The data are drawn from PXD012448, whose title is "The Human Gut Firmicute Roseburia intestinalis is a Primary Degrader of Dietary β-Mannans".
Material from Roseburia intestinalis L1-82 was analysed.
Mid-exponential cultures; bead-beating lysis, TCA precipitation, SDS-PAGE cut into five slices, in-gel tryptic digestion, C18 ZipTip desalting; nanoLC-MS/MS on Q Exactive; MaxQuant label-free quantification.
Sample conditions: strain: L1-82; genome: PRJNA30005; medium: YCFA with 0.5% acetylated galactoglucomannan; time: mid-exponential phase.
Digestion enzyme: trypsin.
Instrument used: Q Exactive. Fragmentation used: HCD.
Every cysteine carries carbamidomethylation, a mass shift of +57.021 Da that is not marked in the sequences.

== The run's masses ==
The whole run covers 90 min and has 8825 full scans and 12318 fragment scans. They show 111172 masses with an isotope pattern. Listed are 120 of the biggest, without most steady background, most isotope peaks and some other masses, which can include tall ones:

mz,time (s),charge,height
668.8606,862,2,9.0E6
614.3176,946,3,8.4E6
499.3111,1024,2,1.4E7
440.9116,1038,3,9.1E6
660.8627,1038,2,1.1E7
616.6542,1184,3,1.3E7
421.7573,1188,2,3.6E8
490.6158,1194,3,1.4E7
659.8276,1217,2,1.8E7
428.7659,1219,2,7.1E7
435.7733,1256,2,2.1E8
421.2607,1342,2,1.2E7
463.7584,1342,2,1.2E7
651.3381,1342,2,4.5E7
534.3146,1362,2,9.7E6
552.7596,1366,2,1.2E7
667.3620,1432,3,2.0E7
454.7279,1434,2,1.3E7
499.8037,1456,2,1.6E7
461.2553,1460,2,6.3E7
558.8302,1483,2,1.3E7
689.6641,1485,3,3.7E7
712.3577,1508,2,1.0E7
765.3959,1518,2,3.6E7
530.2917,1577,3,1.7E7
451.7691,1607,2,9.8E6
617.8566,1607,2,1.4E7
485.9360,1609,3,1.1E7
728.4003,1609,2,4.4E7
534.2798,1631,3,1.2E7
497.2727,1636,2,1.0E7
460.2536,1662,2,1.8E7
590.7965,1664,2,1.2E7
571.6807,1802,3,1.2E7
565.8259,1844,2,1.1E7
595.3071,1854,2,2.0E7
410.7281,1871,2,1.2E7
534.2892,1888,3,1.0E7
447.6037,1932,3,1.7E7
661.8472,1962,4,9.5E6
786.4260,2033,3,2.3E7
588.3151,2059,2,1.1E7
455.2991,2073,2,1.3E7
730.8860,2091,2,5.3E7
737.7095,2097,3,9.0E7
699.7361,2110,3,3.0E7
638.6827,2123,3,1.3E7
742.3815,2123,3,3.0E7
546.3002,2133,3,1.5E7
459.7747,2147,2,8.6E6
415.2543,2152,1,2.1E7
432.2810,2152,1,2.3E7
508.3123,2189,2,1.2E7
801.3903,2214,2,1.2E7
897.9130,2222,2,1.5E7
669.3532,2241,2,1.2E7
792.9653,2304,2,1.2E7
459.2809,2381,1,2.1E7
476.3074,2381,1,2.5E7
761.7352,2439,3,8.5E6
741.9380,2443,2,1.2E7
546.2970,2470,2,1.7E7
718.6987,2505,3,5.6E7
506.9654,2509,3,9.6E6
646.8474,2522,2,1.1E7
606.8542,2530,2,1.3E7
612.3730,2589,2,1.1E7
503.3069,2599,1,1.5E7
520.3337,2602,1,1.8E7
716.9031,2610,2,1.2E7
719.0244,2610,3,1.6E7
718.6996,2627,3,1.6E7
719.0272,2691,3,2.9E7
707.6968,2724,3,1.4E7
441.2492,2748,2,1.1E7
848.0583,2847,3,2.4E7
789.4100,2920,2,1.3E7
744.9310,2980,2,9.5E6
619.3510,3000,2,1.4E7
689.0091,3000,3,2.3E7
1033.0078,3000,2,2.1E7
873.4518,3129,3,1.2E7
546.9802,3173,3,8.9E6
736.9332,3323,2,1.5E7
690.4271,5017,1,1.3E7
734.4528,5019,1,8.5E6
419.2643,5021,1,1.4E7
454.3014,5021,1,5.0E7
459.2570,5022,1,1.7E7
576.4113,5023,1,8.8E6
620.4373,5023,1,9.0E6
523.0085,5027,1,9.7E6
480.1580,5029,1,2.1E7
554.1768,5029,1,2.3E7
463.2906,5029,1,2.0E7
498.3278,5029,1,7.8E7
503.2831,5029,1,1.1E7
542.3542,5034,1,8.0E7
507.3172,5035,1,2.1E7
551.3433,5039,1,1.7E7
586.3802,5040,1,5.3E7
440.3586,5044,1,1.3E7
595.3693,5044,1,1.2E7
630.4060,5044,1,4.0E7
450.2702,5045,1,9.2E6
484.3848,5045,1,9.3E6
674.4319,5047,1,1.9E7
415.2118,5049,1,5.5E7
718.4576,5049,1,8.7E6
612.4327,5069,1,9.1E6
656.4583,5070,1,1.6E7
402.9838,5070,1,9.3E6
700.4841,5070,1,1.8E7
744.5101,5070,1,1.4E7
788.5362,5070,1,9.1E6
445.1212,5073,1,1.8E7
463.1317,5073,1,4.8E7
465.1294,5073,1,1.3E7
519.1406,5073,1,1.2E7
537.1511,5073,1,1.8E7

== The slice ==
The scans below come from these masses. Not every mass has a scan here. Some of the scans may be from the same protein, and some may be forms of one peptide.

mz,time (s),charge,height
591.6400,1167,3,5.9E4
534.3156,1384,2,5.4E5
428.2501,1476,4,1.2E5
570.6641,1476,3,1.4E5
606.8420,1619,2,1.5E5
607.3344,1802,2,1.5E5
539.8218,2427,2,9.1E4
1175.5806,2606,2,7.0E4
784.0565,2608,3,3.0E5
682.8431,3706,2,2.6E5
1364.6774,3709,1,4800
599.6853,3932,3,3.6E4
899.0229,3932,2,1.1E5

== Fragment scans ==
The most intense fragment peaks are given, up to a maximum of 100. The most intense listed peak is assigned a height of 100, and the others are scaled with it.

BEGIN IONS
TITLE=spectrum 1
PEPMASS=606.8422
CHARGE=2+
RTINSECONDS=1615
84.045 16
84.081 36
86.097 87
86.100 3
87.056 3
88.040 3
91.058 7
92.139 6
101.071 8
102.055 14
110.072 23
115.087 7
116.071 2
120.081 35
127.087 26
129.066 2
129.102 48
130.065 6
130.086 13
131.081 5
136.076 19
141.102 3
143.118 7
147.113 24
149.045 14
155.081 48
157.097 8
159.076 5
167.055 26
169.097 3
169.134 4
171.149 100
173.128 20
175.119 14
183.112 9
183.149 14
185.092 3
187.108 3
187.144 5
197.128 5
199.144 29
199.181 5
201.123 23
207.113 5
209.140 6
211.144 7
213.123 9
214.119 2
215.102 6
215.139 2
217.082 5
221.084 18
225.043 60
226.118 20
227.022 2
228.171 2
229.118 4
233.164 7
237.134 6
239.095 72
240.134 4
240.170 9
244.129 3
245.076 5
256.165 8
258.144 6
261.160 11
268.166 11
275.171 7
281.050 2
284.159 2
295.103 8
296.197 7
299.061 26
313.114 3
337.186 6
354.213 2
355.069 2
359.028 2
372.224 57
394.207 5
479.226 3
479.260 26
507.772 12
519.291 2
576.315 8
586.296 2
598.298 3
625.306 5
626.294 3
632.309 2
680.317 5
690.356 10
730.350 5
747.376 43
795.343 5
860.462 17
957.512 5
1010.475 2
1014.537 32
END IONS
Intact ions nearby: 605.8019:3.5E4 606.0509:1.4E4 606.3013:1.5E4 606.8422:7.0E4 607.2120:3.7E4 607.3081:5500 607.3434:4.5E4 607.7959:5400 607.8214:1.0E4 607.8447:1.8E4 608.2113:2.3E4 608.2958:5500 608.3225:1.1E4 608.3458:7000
First choice: VVGPLGNGFPQK (very high, 99%)
Labelled peaks: a2 = 171.149 | imm(L/I) = 86.097 | y3 = 372.224 | y1-H2O = 129.102 | y7 = 747.376 | imm(K-NH3) = 84.081 | imm(F) = 120.081 | y10 = 1014.537 | b2 = 199.144 | y9²⁺ = 479.260 | y1 = 147.113 | y8 = 860.462 | imm(Q-NH3) = 84.045 | y1-NH3 = 130.086 | y10²⁺ = 507.772 | GPL internal = 268.166 | y6 = 690.356 | y5 = 576.315 | imm(Q) = 101.071 | b3 = 256.165 | y2 = 275.171 | y2-NH3 = 258.144 | y9 = 957.512 | y7-NH3 = 730.350 | imm(N) = 87.056 | y3-H2O = 354.213 | y4 = 519.291 | PLGNGF internal = 586.296 | a3 = 228.171

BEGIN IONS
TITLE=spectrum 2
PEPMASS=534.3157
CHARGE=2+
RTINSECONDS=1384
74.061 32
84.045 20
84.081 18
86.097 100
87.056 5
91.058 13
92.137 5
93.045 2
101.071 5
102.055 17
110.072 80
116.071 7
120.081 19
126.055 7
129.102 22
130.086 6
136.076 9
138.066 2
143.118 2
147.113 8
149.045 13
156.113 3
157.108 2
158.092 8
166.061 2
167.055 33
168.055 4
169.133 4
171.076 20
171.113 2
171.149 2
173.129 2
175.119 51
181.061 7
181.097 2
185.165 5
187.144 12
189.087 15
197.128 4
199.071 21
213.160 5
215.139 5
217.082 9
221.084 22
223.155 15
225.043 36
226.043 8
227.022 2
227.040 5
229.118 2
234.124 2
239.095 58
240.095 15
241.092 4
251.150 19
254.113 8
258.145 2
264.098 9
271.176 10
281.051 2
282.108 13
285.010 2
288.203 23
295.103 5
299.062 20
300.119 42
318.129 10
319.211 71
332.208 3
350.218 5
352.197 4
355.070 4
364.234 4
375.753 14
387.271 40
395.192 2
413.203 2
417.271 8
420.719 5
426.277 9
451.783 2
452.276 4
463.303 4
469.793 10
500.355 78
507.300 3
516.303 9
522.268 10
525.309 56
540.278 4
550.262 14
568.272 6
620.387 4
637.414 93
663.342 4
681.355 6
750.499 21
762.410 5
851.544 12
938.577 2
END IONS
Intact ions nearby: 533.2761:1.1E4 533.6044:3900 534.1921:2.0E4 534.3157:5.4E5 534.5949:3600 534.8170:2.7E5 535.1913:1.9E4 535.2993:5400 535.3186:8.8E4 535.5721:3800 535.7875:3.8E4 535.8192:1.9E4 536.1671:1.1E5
First choice: GAVDQPLVLR (high, 85%) / something else (very low, 15%)
Labelled peaks: imm(L/I) = 86.097 | y4 = 500.355 | parent-H2O²⁺ = 525.309 | y1 = 175.119 | y3 = 387.271 | y2 = 288.203 | imm(Q-NH3) = 84.045 | b6-H2O = 550.262 | y2-NH3 = 271.176 | y1-NH3 = 158.092 | b6 = 568.272 | b7 = 681.355 | b8-H2O = 762.410 | a2 = 101.071 | b7-H2O = 663.342 | a6 = 540.278 | y1-H2O = 157.108

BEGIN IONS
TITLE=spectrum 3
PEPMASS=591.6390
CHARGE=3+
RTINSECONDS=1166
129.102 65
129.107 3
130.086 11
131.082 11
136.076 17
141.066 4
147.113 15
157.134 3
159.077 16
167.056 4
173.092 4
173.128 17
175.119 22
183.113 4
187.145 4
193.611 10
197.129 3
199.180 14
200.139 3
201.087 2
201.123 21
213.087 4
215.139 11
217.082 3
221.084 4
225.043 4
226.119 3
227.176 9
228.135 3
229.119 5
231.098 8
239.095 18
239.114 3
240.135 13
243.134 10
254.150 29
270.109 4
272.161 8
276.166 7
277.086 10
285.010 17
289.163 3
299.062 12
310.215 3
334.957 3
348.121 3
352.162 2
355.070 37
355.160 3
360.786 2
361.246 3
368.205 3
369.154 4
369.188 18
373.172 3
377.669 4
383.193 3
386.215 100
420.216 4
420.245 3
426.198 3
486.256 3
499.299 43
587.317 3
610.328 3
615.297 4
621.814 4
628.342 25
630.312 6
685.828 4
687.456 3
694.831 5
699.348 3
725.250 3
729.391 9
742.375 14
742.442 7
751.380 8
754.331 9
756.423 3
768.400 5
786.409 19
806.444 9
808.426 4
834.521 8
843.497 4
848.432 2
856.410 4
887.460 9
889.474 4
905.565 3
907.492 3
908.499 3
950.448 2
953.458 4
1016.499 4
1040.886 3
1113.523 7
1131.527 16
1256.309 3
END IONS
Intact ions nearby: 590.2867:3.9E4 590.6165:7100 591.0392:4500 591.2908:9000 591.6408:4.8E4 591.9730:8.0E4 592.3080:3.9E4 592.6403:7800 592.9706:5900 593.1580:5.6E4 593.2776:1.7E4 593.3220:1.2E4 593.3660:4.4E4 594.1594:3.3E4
First choice: ASILEKDETGTELPNR (very high, 99%)
Labelled peaks: y3 = 386.215 | y4 = 499.299 | b3-H2O = 254.150 | y5 = 628.342 | y1 = 175.119 | SI internal = 201.123 | y7 = 786.409 | y3-NH3 = 369.188 | SI-CO internal = 173.128 | b2 = 159.077 | y10 = 1131.527 | IL-CO internal = 199.180 | y13-H2O²⁺ = 742.375 | LE-CO internal = 215.139 | a2 = 131.082 | LE internal = 243.134 | y3²⁺ = 193.611 | y6 = 729.391 | IL internal = 227.176 | y8 = 887.460 | y13²⁺ = 751.380 | ET internal = 231.098 | b3 = 272.161 | y10-H2O = 1113.523 | y11²⁺ = 630.312 | y7-H2O = 768.400 | y12²⁺ = 694.831 | ET-H2O internal = 213.087 | b2-H2O = 141.066 | SI-H2O internal = 183.113 | y9 = 1016.499 | EKD internal = 373.172 | LEKD internal = 486.256 | y5-H2O = 610.328 | EKD-H2O internal = 355.160 | y2 = 289.163 | y3-H2O = 368.205

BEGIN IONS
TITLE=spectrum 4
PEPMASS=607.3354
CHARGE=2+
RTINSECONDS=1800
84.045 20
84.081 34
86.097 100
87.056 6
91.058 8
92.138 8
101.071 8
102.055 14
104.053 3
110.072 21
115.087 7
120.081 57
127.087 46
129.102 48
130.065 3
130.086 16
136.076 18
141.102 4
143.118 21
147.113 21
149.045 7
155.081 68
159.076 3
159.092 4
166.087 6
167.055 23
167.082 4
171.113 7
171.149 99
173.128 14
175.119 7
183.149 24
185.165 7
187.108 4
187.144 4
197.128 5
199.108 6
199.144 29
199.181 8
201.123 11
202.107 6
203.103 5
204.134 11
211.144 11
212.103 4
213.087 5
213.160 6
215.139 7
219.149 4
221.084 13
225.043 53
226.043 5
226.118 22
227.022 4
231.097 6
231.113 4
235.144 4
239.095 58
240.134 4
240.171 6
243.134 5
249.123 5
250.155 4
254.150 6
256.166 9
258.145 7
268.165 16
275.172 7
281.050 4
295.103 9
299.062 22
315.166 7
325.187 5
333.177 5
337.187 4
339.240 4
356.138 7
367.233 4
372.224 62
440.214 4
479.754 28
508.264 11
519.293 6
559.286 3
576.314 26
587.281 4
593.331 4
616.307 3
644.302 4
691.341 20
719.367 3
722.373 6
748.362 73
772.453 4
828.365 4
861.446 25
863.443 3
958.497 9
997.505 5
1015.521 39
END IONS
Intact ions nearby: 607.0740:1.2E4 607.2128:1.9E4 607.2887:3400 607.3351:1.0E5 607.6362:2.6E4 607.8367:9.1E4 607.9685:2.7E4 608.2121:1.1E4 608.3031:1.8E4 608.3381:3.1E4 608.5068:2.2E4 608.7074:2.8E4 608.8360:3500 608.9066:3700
Relative to scan 1, the neutral mass is about 0.99 Da heavier. Recurring here: scan 1's b2, b3, y1, y2, y3, y4 and y5. Moved by the same mass, divided by the ion's charge: scan 1's y6 to 691.341, y7 to 748.362, y8 to 861.446, y9 to 958.497, y9²⁺ to 479.754.
First choice: VVGPLGN[+0.9840]GFPQK (very high, 99%)
Labelled peaks: imm(L/I) = 86.097 | a2 = 171.149 | y7 = 748.362 | GP internal = 155.081 | y3 = 372.224 | imm(F) = 120.081 | y1-H2O = 129.102 | GP-CO internal = 127.087 | y10 = 1015.521 | imm(K-NH3) = 84.081 | b2 = 199.144 | y9²⁺ = 479.754 | y5 = 576.314 | y8 = 861.446 | PL-CO internal = 183.149 | PQ internal = 226.118 | y1 = 147.113 | LG-CO internal = 143.118 | y6 = 691.341 | imm(Q-NH3) = 84.045 | GPL internal = 268.165 | y1-NH3 = 130.086 | PL internal = 211.144 | y10²⁺ = 508.264 | y9 = 958.497 | b3 = 256.166 | imm(Q) = 101.071 | y2-NH3 = 258.145 | y2 = 275.172 | LG internal = 171.113 | VGP internal = 254.150 | y4 = 519.293 | GPLG internal = 325.187 | PLGN[+0.9840]GF internal = 587.281 | PLGN[+0.9840]G internal = 440.214 | VGPL internal = 367.233 | y5-NH3 = 559.286

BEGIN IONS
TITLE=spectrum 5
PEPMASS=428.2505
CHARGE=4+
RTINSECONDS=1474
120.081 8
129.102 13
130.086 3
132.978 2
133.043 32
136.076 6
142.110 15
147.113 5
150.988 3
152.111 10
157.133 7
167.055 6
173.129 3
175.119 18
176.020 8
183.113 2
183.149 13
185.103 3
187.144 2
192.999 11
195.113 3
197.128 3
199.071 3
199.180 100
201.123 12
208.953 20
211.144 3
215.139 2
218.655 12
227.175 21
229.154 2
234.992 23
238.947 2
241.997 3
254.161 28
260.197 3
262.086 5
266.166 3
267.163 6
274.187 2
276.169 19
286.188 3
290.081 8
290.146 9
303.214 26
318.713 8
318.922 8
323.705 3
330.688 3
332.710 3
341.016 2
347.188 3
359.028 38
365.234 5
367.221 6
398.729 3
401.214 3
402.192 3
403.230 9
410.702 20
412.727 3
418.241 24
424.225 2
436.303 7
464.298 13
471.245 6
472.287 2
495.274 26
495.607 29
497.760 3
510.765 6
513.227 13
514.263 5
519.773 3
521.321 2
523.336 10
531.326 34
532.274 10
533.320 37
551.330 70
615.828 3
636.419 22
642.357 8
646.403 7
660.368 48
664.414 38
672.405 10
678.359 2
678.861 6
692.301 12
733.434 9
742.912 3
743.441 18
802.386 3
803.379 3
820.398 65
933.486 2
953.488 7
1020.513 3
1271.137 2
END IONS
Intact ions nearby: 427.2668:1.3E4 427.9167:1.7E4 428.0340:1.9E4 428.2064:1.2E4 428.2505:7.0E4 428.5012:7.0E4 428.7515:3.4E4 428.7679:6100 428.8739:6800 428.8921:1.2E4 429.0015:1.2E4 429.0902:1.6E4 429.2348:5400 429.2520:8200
First choice: LLPRPISICEIDRK (very high, 99%)
Labelled peaks: a2 = 199.180 | PRPIS internal = 551.330 | y6 = 820.398 | y5 = 660.368 | PRPISI internal = 664.414 | y4 = 531.326 | imm(C(cam)) = 133.043 | y12³⁺ M+1 = 495.607 | y12³⁺ = 495.274 | y2 = 303.214 | y3 = 418.241 | b2 = 227.175 | y6²⁺ = 410.702 | LPRP internal = 464.298 | y1-H2O = 129.102 | y2²⁺ = 152.111 | y5-H2O = 642.357 | y8²⁺ = 510.765 | y1 = 147.113 | EIDR internal = 514.263 | y6-H2O = 802.386 | y2-NH3 = 286.188 | y10²⁺ = 615.828 | y1-NH3 = 130.086 | y4²⁺ = 266.166 | y3-NH3 = 401.214 | y6-NH3 = 803.379 | y8 = 1020.513 | y5²⁺ = 330.688 | y6-NH3²⁺ = 402.192 | y7 = 933.486

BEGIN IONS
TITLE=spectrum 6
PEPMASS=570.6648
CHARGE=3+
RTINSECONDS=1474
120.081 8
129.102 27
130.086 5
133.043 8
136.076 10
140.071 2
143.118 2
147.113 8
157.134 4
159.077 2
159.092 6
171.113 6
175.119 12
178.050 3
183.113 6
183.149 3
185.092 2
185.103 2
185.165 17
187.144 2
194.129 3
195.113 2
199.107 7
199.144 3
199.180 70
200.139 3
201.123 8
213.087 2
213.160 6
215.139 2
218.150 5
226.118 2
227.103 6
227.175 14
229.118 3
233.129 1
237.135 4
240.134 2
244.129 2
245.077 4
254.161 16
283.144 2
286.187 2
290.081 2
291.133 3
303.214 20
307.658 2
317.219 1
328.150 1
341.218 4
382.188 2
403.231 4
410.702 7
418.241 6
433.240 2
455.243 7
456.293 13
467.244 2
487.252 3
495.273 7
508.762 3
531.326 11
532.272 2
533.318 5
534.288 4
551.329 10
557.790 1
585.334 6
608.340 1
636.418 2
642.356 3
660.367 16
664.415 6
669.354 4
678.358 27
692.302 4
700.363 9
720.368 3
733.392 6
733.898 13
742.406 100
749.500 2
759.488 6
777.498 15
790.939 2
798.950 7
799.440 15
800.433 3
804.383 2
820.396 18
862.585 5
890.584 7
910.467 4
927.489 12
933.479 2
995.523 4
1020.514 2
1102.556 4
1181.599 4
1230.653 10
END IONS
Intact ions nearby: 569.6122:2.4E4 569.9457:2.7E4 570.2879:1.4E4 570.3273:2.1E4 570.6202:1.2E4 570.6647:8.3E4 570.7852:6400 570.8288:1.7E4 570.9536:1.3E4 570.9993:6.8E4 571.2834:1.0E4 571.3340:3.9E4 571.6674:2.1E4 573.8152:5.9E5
Same neutral mass as scan 5, in a different charge state and at about the same time. Shared peaks include scan 5's y3, y4, y5, y6, y6²⁺, y7, y8 and y12³⁺.
First choice: LLPRPISICEIDRK (very high, 99%)
Labelled peaks: y12²⁺ = 742.406 | a2 = 199.180 | y1-H2O = 129.102 | y2 = 303.214 | y6 = 820.396 | y5 = 660.367 | PR internal = 254.161 | b7 = 777.498 | b2 = 227.175 | y12-NH3²⁺ = 733.898 | y4 = 531.326 | PRPIS internal = 551.329 | y10 = 1230.653 | IS internal = 201.123 | y1 = 147.113 | imm(C(cam)) = 133.043 | y12³⁺ = 495.273 | b8 = 890.584 | y6²⁺ = 410.702 | y13²⁺ = 798.950 | b7-H2O = 759.488 | y3 = 418.241 | IS-H2O internal = 183.113 | PRPISI internal = 664.415 | y1-NH3 = 130.086 | a8 = 862.585 | y5-H2O = 642.356 | ID internal = 229.118 | a7 = 749.500 | CE internal = 290.081 | y2-NH3 = 286.187 | y7 = 933.479 | y7²⁺ = 467.244 | y8 = 1020.514

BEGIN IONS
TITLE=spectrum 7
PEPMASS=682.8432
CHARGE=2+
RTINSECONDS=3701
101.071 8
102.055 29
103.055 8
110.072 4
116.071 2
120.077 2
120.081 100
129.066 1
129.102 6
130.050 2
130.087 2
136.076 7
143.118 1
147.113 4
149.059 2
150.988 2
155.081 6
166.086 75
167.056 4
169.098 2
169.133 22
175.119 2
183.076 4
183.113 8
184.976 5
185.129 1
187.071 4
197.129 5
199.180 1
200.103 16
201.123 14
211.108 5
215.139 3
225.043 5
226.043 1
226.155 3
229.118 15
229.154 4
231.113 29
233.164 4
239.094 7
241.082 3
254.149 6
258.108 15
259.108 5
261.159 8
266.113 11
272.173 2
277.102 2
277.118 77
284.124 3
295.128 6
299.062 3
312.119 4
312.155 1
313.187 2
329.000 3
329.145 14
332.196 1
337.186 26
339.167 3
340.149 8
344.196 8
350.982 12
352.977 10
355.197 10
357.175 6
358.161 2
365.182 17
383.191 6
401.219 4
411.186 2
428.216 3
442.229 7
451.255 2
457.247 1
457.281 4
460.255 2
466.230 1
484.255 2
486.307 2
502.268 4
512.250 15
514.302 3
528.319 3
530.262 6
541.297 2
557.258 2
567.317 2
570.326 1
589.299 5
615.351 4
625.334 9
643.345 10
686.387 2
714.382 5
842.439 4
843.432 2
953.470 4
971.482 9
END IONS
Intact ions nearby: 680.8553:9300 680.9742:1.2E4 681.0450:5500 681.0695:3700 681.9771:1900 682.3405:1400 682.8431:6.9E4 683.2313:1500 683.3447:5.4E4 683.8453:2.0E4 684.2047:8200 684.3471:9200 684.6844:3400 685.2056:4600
First choice: EGPVFLAQEVEF (very high, 99%)
Labelled peaks: imm(F) = 120.081 | y2-H2O = 277.118 | y1 = 166.086 | a1 = 102.055 | PV-CO internal = 169.133 | b4-H2O = 365.182 | AQ internal = 200.103 | EV internal = 229.118 | QE internal = 258.108 | b5-H2O = 512.250 | EV-CO internal = 201.123 | AQE internal = 329.145 | b3-H2O = 266.113 | b6 = 643.345 | a4 = 355.197 | b6-H2O = 625.334 | b9 = 971.482 | imm(Q) = 101.071 | FL internal = 261.159 | PVF internal = 344.196 | EVE-H2O internal = 340.149 | LAQE internal = 442.229 | y2 = 295.128 | b4 = 383.191 | QEV internal = 357.175 | GP internal = 155.081 | b5 = 530.262 | GPV internal = 254.149 | EV-H2O internal = 211.108 | PV internal = 197.129 | b7 = 714.382 | a5 = 502.268 | b8 = 842.439 | FL-CO internal = 233.164 | PVFL internal = 457.281 | b9-H2O = 953.470 | GPVF internal = 401.219 | b2 = 187.071 | a6 = 615.351 | PVFLA internal = 528.319 | QEV-H2O internal = 339.167 | AQEV internal = 428.216 | b3 = 284.124 | LAQ internal = 313.187 | EVE internal = 358.161 | FLAQ internal = 460.255 | a7 = 686.387 | FLA internal = 332.196 | LA internal = 185.129

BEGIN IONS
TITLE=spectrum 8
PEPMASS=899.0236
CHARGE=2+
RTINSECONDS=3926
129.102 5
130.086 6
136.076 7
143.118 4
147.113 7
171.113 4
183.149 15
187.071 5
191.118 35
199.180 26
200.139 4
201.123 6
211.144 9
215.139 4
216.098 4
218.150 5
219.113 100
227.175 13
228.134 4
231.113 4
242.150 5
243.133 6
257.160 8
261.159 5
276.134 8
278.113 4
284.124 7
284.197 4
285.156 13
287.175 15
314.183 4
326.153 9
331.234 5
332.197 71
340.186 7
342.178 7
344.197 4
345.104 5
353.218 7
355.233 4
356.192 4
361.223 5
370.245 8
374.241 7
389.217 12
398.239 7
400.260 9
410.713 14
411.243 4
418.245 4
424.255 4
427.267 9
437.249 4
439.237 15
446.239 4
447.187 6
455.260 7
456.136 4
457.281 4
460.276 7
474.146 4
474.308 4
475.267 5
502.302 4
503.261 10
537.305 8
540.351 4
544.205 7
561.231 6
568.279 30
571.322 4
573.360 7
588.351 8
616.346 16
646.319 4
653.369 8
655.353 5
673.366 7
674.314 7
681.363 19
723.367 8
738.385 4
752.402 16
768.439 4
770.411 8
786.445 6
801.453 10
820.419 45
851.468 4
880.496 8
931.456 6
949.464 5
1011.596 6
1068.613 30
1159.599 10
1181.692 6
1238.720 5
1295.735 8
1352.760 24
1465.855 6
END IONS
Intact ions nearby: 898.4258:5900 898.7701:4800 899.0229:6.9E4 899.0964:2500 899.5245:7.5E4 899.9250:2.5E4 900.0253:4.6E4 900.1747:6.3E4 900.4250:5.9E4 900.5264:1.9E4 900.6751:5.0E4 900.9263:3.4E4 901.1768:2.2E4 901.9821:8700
First choice: AFLIGGGIGIPPMLELAK (very high, 99%)
Labelled peaks: b2 = 219.113 | b3 = 332.197 | a2 = 191.118 | y10 = 1068.613 | PPMLE internal = 568.279 | y14 = 1352.760 | PPMLEL internal = 681.363 | b7 = 616.346 | IPPM internal = 439.237 | IGGG internal = 285.156 | y7 = 801.453 | PPM internal = 326.153 | b4-H2O = 427.267 | y8-H2O = 880.496 | y13 = 1295.735 | a7 = 588.351 | y4 = 460.276 | y1 = 147.113 | y5 = 573.360 | FLI internal = 374.241 | y9 = 1011.596 | y15 = 1465.855 | y11 = 1181.692 | b9 = 786.445 | y2-NH3 = 201.123 | y1-NH3 = 130.086 | y3 = 331.234 | y2 = 218.150 | y1-H2O = 129.102 | y12 = 1238.720 | PMLELA internal = 655.353 | b9-H2O = 768.439 | b5 = 502.302 | IGG internal = 228.134 | LIG internal = 284.197 | y2-H2O = 200.139 | a5 = 474.308 | b3-H2O = 314.183

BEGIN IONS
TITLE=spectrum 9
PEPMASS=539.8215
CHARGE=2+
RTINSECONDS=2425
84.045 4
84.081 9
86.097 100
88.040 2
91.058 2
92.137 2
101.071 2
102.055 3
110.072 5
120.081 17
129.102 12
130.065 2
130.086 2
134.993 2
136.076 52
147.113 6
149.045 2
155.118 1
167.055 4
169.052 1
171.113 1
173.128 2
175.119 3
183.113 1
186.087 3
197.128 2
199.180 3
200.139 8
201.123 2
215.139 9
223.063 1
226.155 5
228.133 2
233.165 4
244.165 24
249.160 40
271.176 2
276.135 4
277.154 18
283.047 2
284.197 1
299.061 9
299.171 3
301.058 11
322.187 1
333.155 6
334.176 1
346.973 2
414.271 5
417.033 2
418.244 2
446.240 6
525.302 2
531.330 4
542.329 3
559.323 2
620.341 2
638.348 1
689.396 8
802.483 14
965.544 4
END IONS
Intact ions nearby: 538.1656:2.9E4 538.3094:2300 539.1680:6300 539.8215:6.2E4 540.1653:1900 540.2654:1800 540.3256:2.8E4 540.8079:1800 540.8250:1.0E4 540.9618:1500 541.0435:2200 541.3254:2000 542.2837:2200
First choice: IYLFQGLPK (very high, 99%)
Labelled peaks: imm(L/I) = 86.097 | imm(Y) = 136.076 | a2 = 249.160 | y2 = 244.165 | b2 = 277.154 | imm(F) = 120.081 | y7 = 802.483 | y1-H2O = 129.102 | imm(K-NH3) = 84.081 | y6 = 689.396 | FQG internal = 333.155 | y1 = 147.113 | LFQG internal = 446.240 | y2-H2O = 226.155 | y4 = 414.271 | imm(Q-NH3) = 84.045 | FQ internal = 276.135 | y8 = 965.544 | QGL internal = 299.171 | y5 = 542.329 | QG internal = 186.087 | imm(Q) = 101.071 | y5-NH3 = 525.302 | y1-NH3 = 130.086 | GL internal = 171.113

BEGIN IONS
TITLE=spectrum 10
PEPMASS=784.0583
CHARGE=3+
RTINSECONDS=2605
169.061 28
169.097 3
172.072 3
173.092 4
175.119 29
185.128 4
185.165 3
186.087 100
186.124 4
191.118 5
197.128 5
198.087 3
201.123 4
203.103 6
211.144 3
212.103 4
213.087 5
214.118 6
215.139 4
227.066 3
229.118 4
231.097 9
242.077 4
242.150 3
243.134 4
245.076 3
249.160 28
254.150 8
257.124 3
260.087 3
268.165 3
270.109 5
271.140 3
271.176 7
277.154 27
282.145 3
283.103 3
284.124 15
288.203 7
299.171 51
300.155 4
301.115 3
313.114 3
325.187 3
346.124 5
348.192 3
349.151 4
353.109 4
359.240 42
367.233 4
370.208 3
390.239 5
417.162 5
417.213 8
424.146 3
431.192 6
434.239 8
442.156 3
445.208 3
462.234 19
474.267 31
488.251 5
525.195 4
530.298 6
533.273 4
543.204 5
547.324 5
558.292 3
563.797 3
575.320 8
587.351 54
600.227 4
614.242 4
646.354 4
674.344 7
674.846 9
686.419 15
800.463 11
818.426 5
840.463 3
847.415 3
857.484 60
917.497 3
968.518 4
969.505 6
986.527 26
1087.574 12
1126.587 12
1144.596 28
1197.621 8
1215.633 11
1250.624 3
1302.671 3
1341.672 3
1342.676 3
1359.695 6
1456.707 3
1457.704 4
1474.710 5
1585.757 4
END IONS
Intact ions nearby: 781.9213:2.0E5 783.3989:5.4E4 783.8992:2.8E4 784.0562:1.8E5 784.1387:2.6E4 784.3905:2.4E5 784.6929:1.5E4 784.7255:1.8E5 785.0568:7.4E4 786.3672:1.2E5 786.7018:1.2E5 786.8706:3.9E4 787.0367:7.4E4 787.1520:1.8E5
First choice: GQIYIATEDGSAGTEGNVLDAIR (very high, 99%)
Labelled peaks: b2 = 186.087 | y8 = 857.484 | y5 = 587.351 | b3 = 299.171 | y3 = 359.240 | y4 = 474.267 | y1 = 175.119 | IY-CO internal = 249.160 | y11 = 1144.596 | b2-NH3 = 169.061 | IY internal = 277.154 | y9 = 986.527 | b4 = 462.234 | y6 = 686.419 | y11-H2O = 1126.587 | y10 = 1087.574 | y12 = 1215.633 | y7 = 800.463 | TE internal = 231.097 | a4 = 434.239 | b5 = 575.320 | y12-H2O = 1197.621 | y2 = 288.203 | a3 = 271.176 | y14 = 1359.695 | TE-CO internal = 203.103 | NV internal = 214.118 | y9-NH3 = 969.505 | TED internal = 346.124 | IYI internal = 390.239 | y15 = 1474.710 | TE-H2O internal = 213.087 | a5 = 547.324 | ATED internal = 417.162 | b6 = 646.354 | IA internal = 185.128 | LDA internal = 300.155 | NV-CO internal = 186.124 | LD-CO internal = 201.123 | AT internal = 173.092 | y9-H2O = 968.518 | y15-H2O M+1 = 1457.704 | LD internal = 229.118 | DGS-H2O internal = 242.077 | y16-H2O = 1585.757 | b3-NH3 = 282.145 | y14-H2O M+1 = 1342.676 | YIA internal = 348.192 | y14-H2O = 1341.672 | y13 = 1302.671 | y8-NH3 = 840.463 | y15-H2O = 1456.707 | b5-NH3 = 558.292 | EGN-H2O internal = 283.103 | GN internal = 172.072 | ED internal = 245.076 | EGN internal = 301.115 | QI internal = 242.150 | y11-H2O²⁺ = 563.797 | b4-NH3 = 445.208 | ED-H2O internal = 227.066 | GNV internal = 271.140 | DGS internal = 260.087

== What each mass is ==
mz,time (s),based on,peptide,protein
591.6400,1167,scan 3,ASILEKDETGTELPNR,rsmE
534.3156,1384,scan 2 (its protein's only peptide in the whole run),GAVDQPLVLR,ATP-dependent RNA helicase CshA (C7GAM6) (rests on one peptide)
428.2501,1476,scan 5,LLPRPISICEIDRK,pyrK
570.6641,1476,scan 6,LLPRPISICEIDRK,pyrK
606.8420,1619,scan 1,VVGPLGNGFPQK,pyrK
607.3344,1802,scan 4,VVGPLGN[+0.9840]GFPQK,pyrK
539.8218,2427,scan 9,IYLFQGLPK,rsmE
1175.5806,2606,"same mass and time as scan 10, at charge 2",GQIYIATEDGSAGTEGNVLDAIR,pyrK
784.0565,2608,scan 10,GQIYIATEDGSAGTEGNVLDAIR,pyrK
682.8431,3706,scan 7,EGPVFLAQEVEF,pyrK
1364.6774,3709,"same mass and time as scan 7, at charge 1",EGPVFLAQEVEF,pyrK
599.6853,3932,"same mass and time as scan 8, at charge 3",AFLIGGGIGIPPMLELAK,pyrK
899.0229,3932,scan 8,AFLIGGGIGIPPMLELAK,pyrK

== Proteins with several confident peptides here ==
- Scans 1, 4, 5, 6, 7, 8 and 10: 5 peptides of Dihydroorotate dehydrogenase B (NAD(+)), electron transfer subunit (pyrK, C7G706). These scans cover residues 54-67, 96-107, 111-128, 154-176 and 247-258 of its 258 residues.
- Scans 3 and 9: 2 peptides of Ribosomal RNA small subunit methyltransferase E (rsmE, C7GD49). These scans cover residues 62-86 of its 251 residues.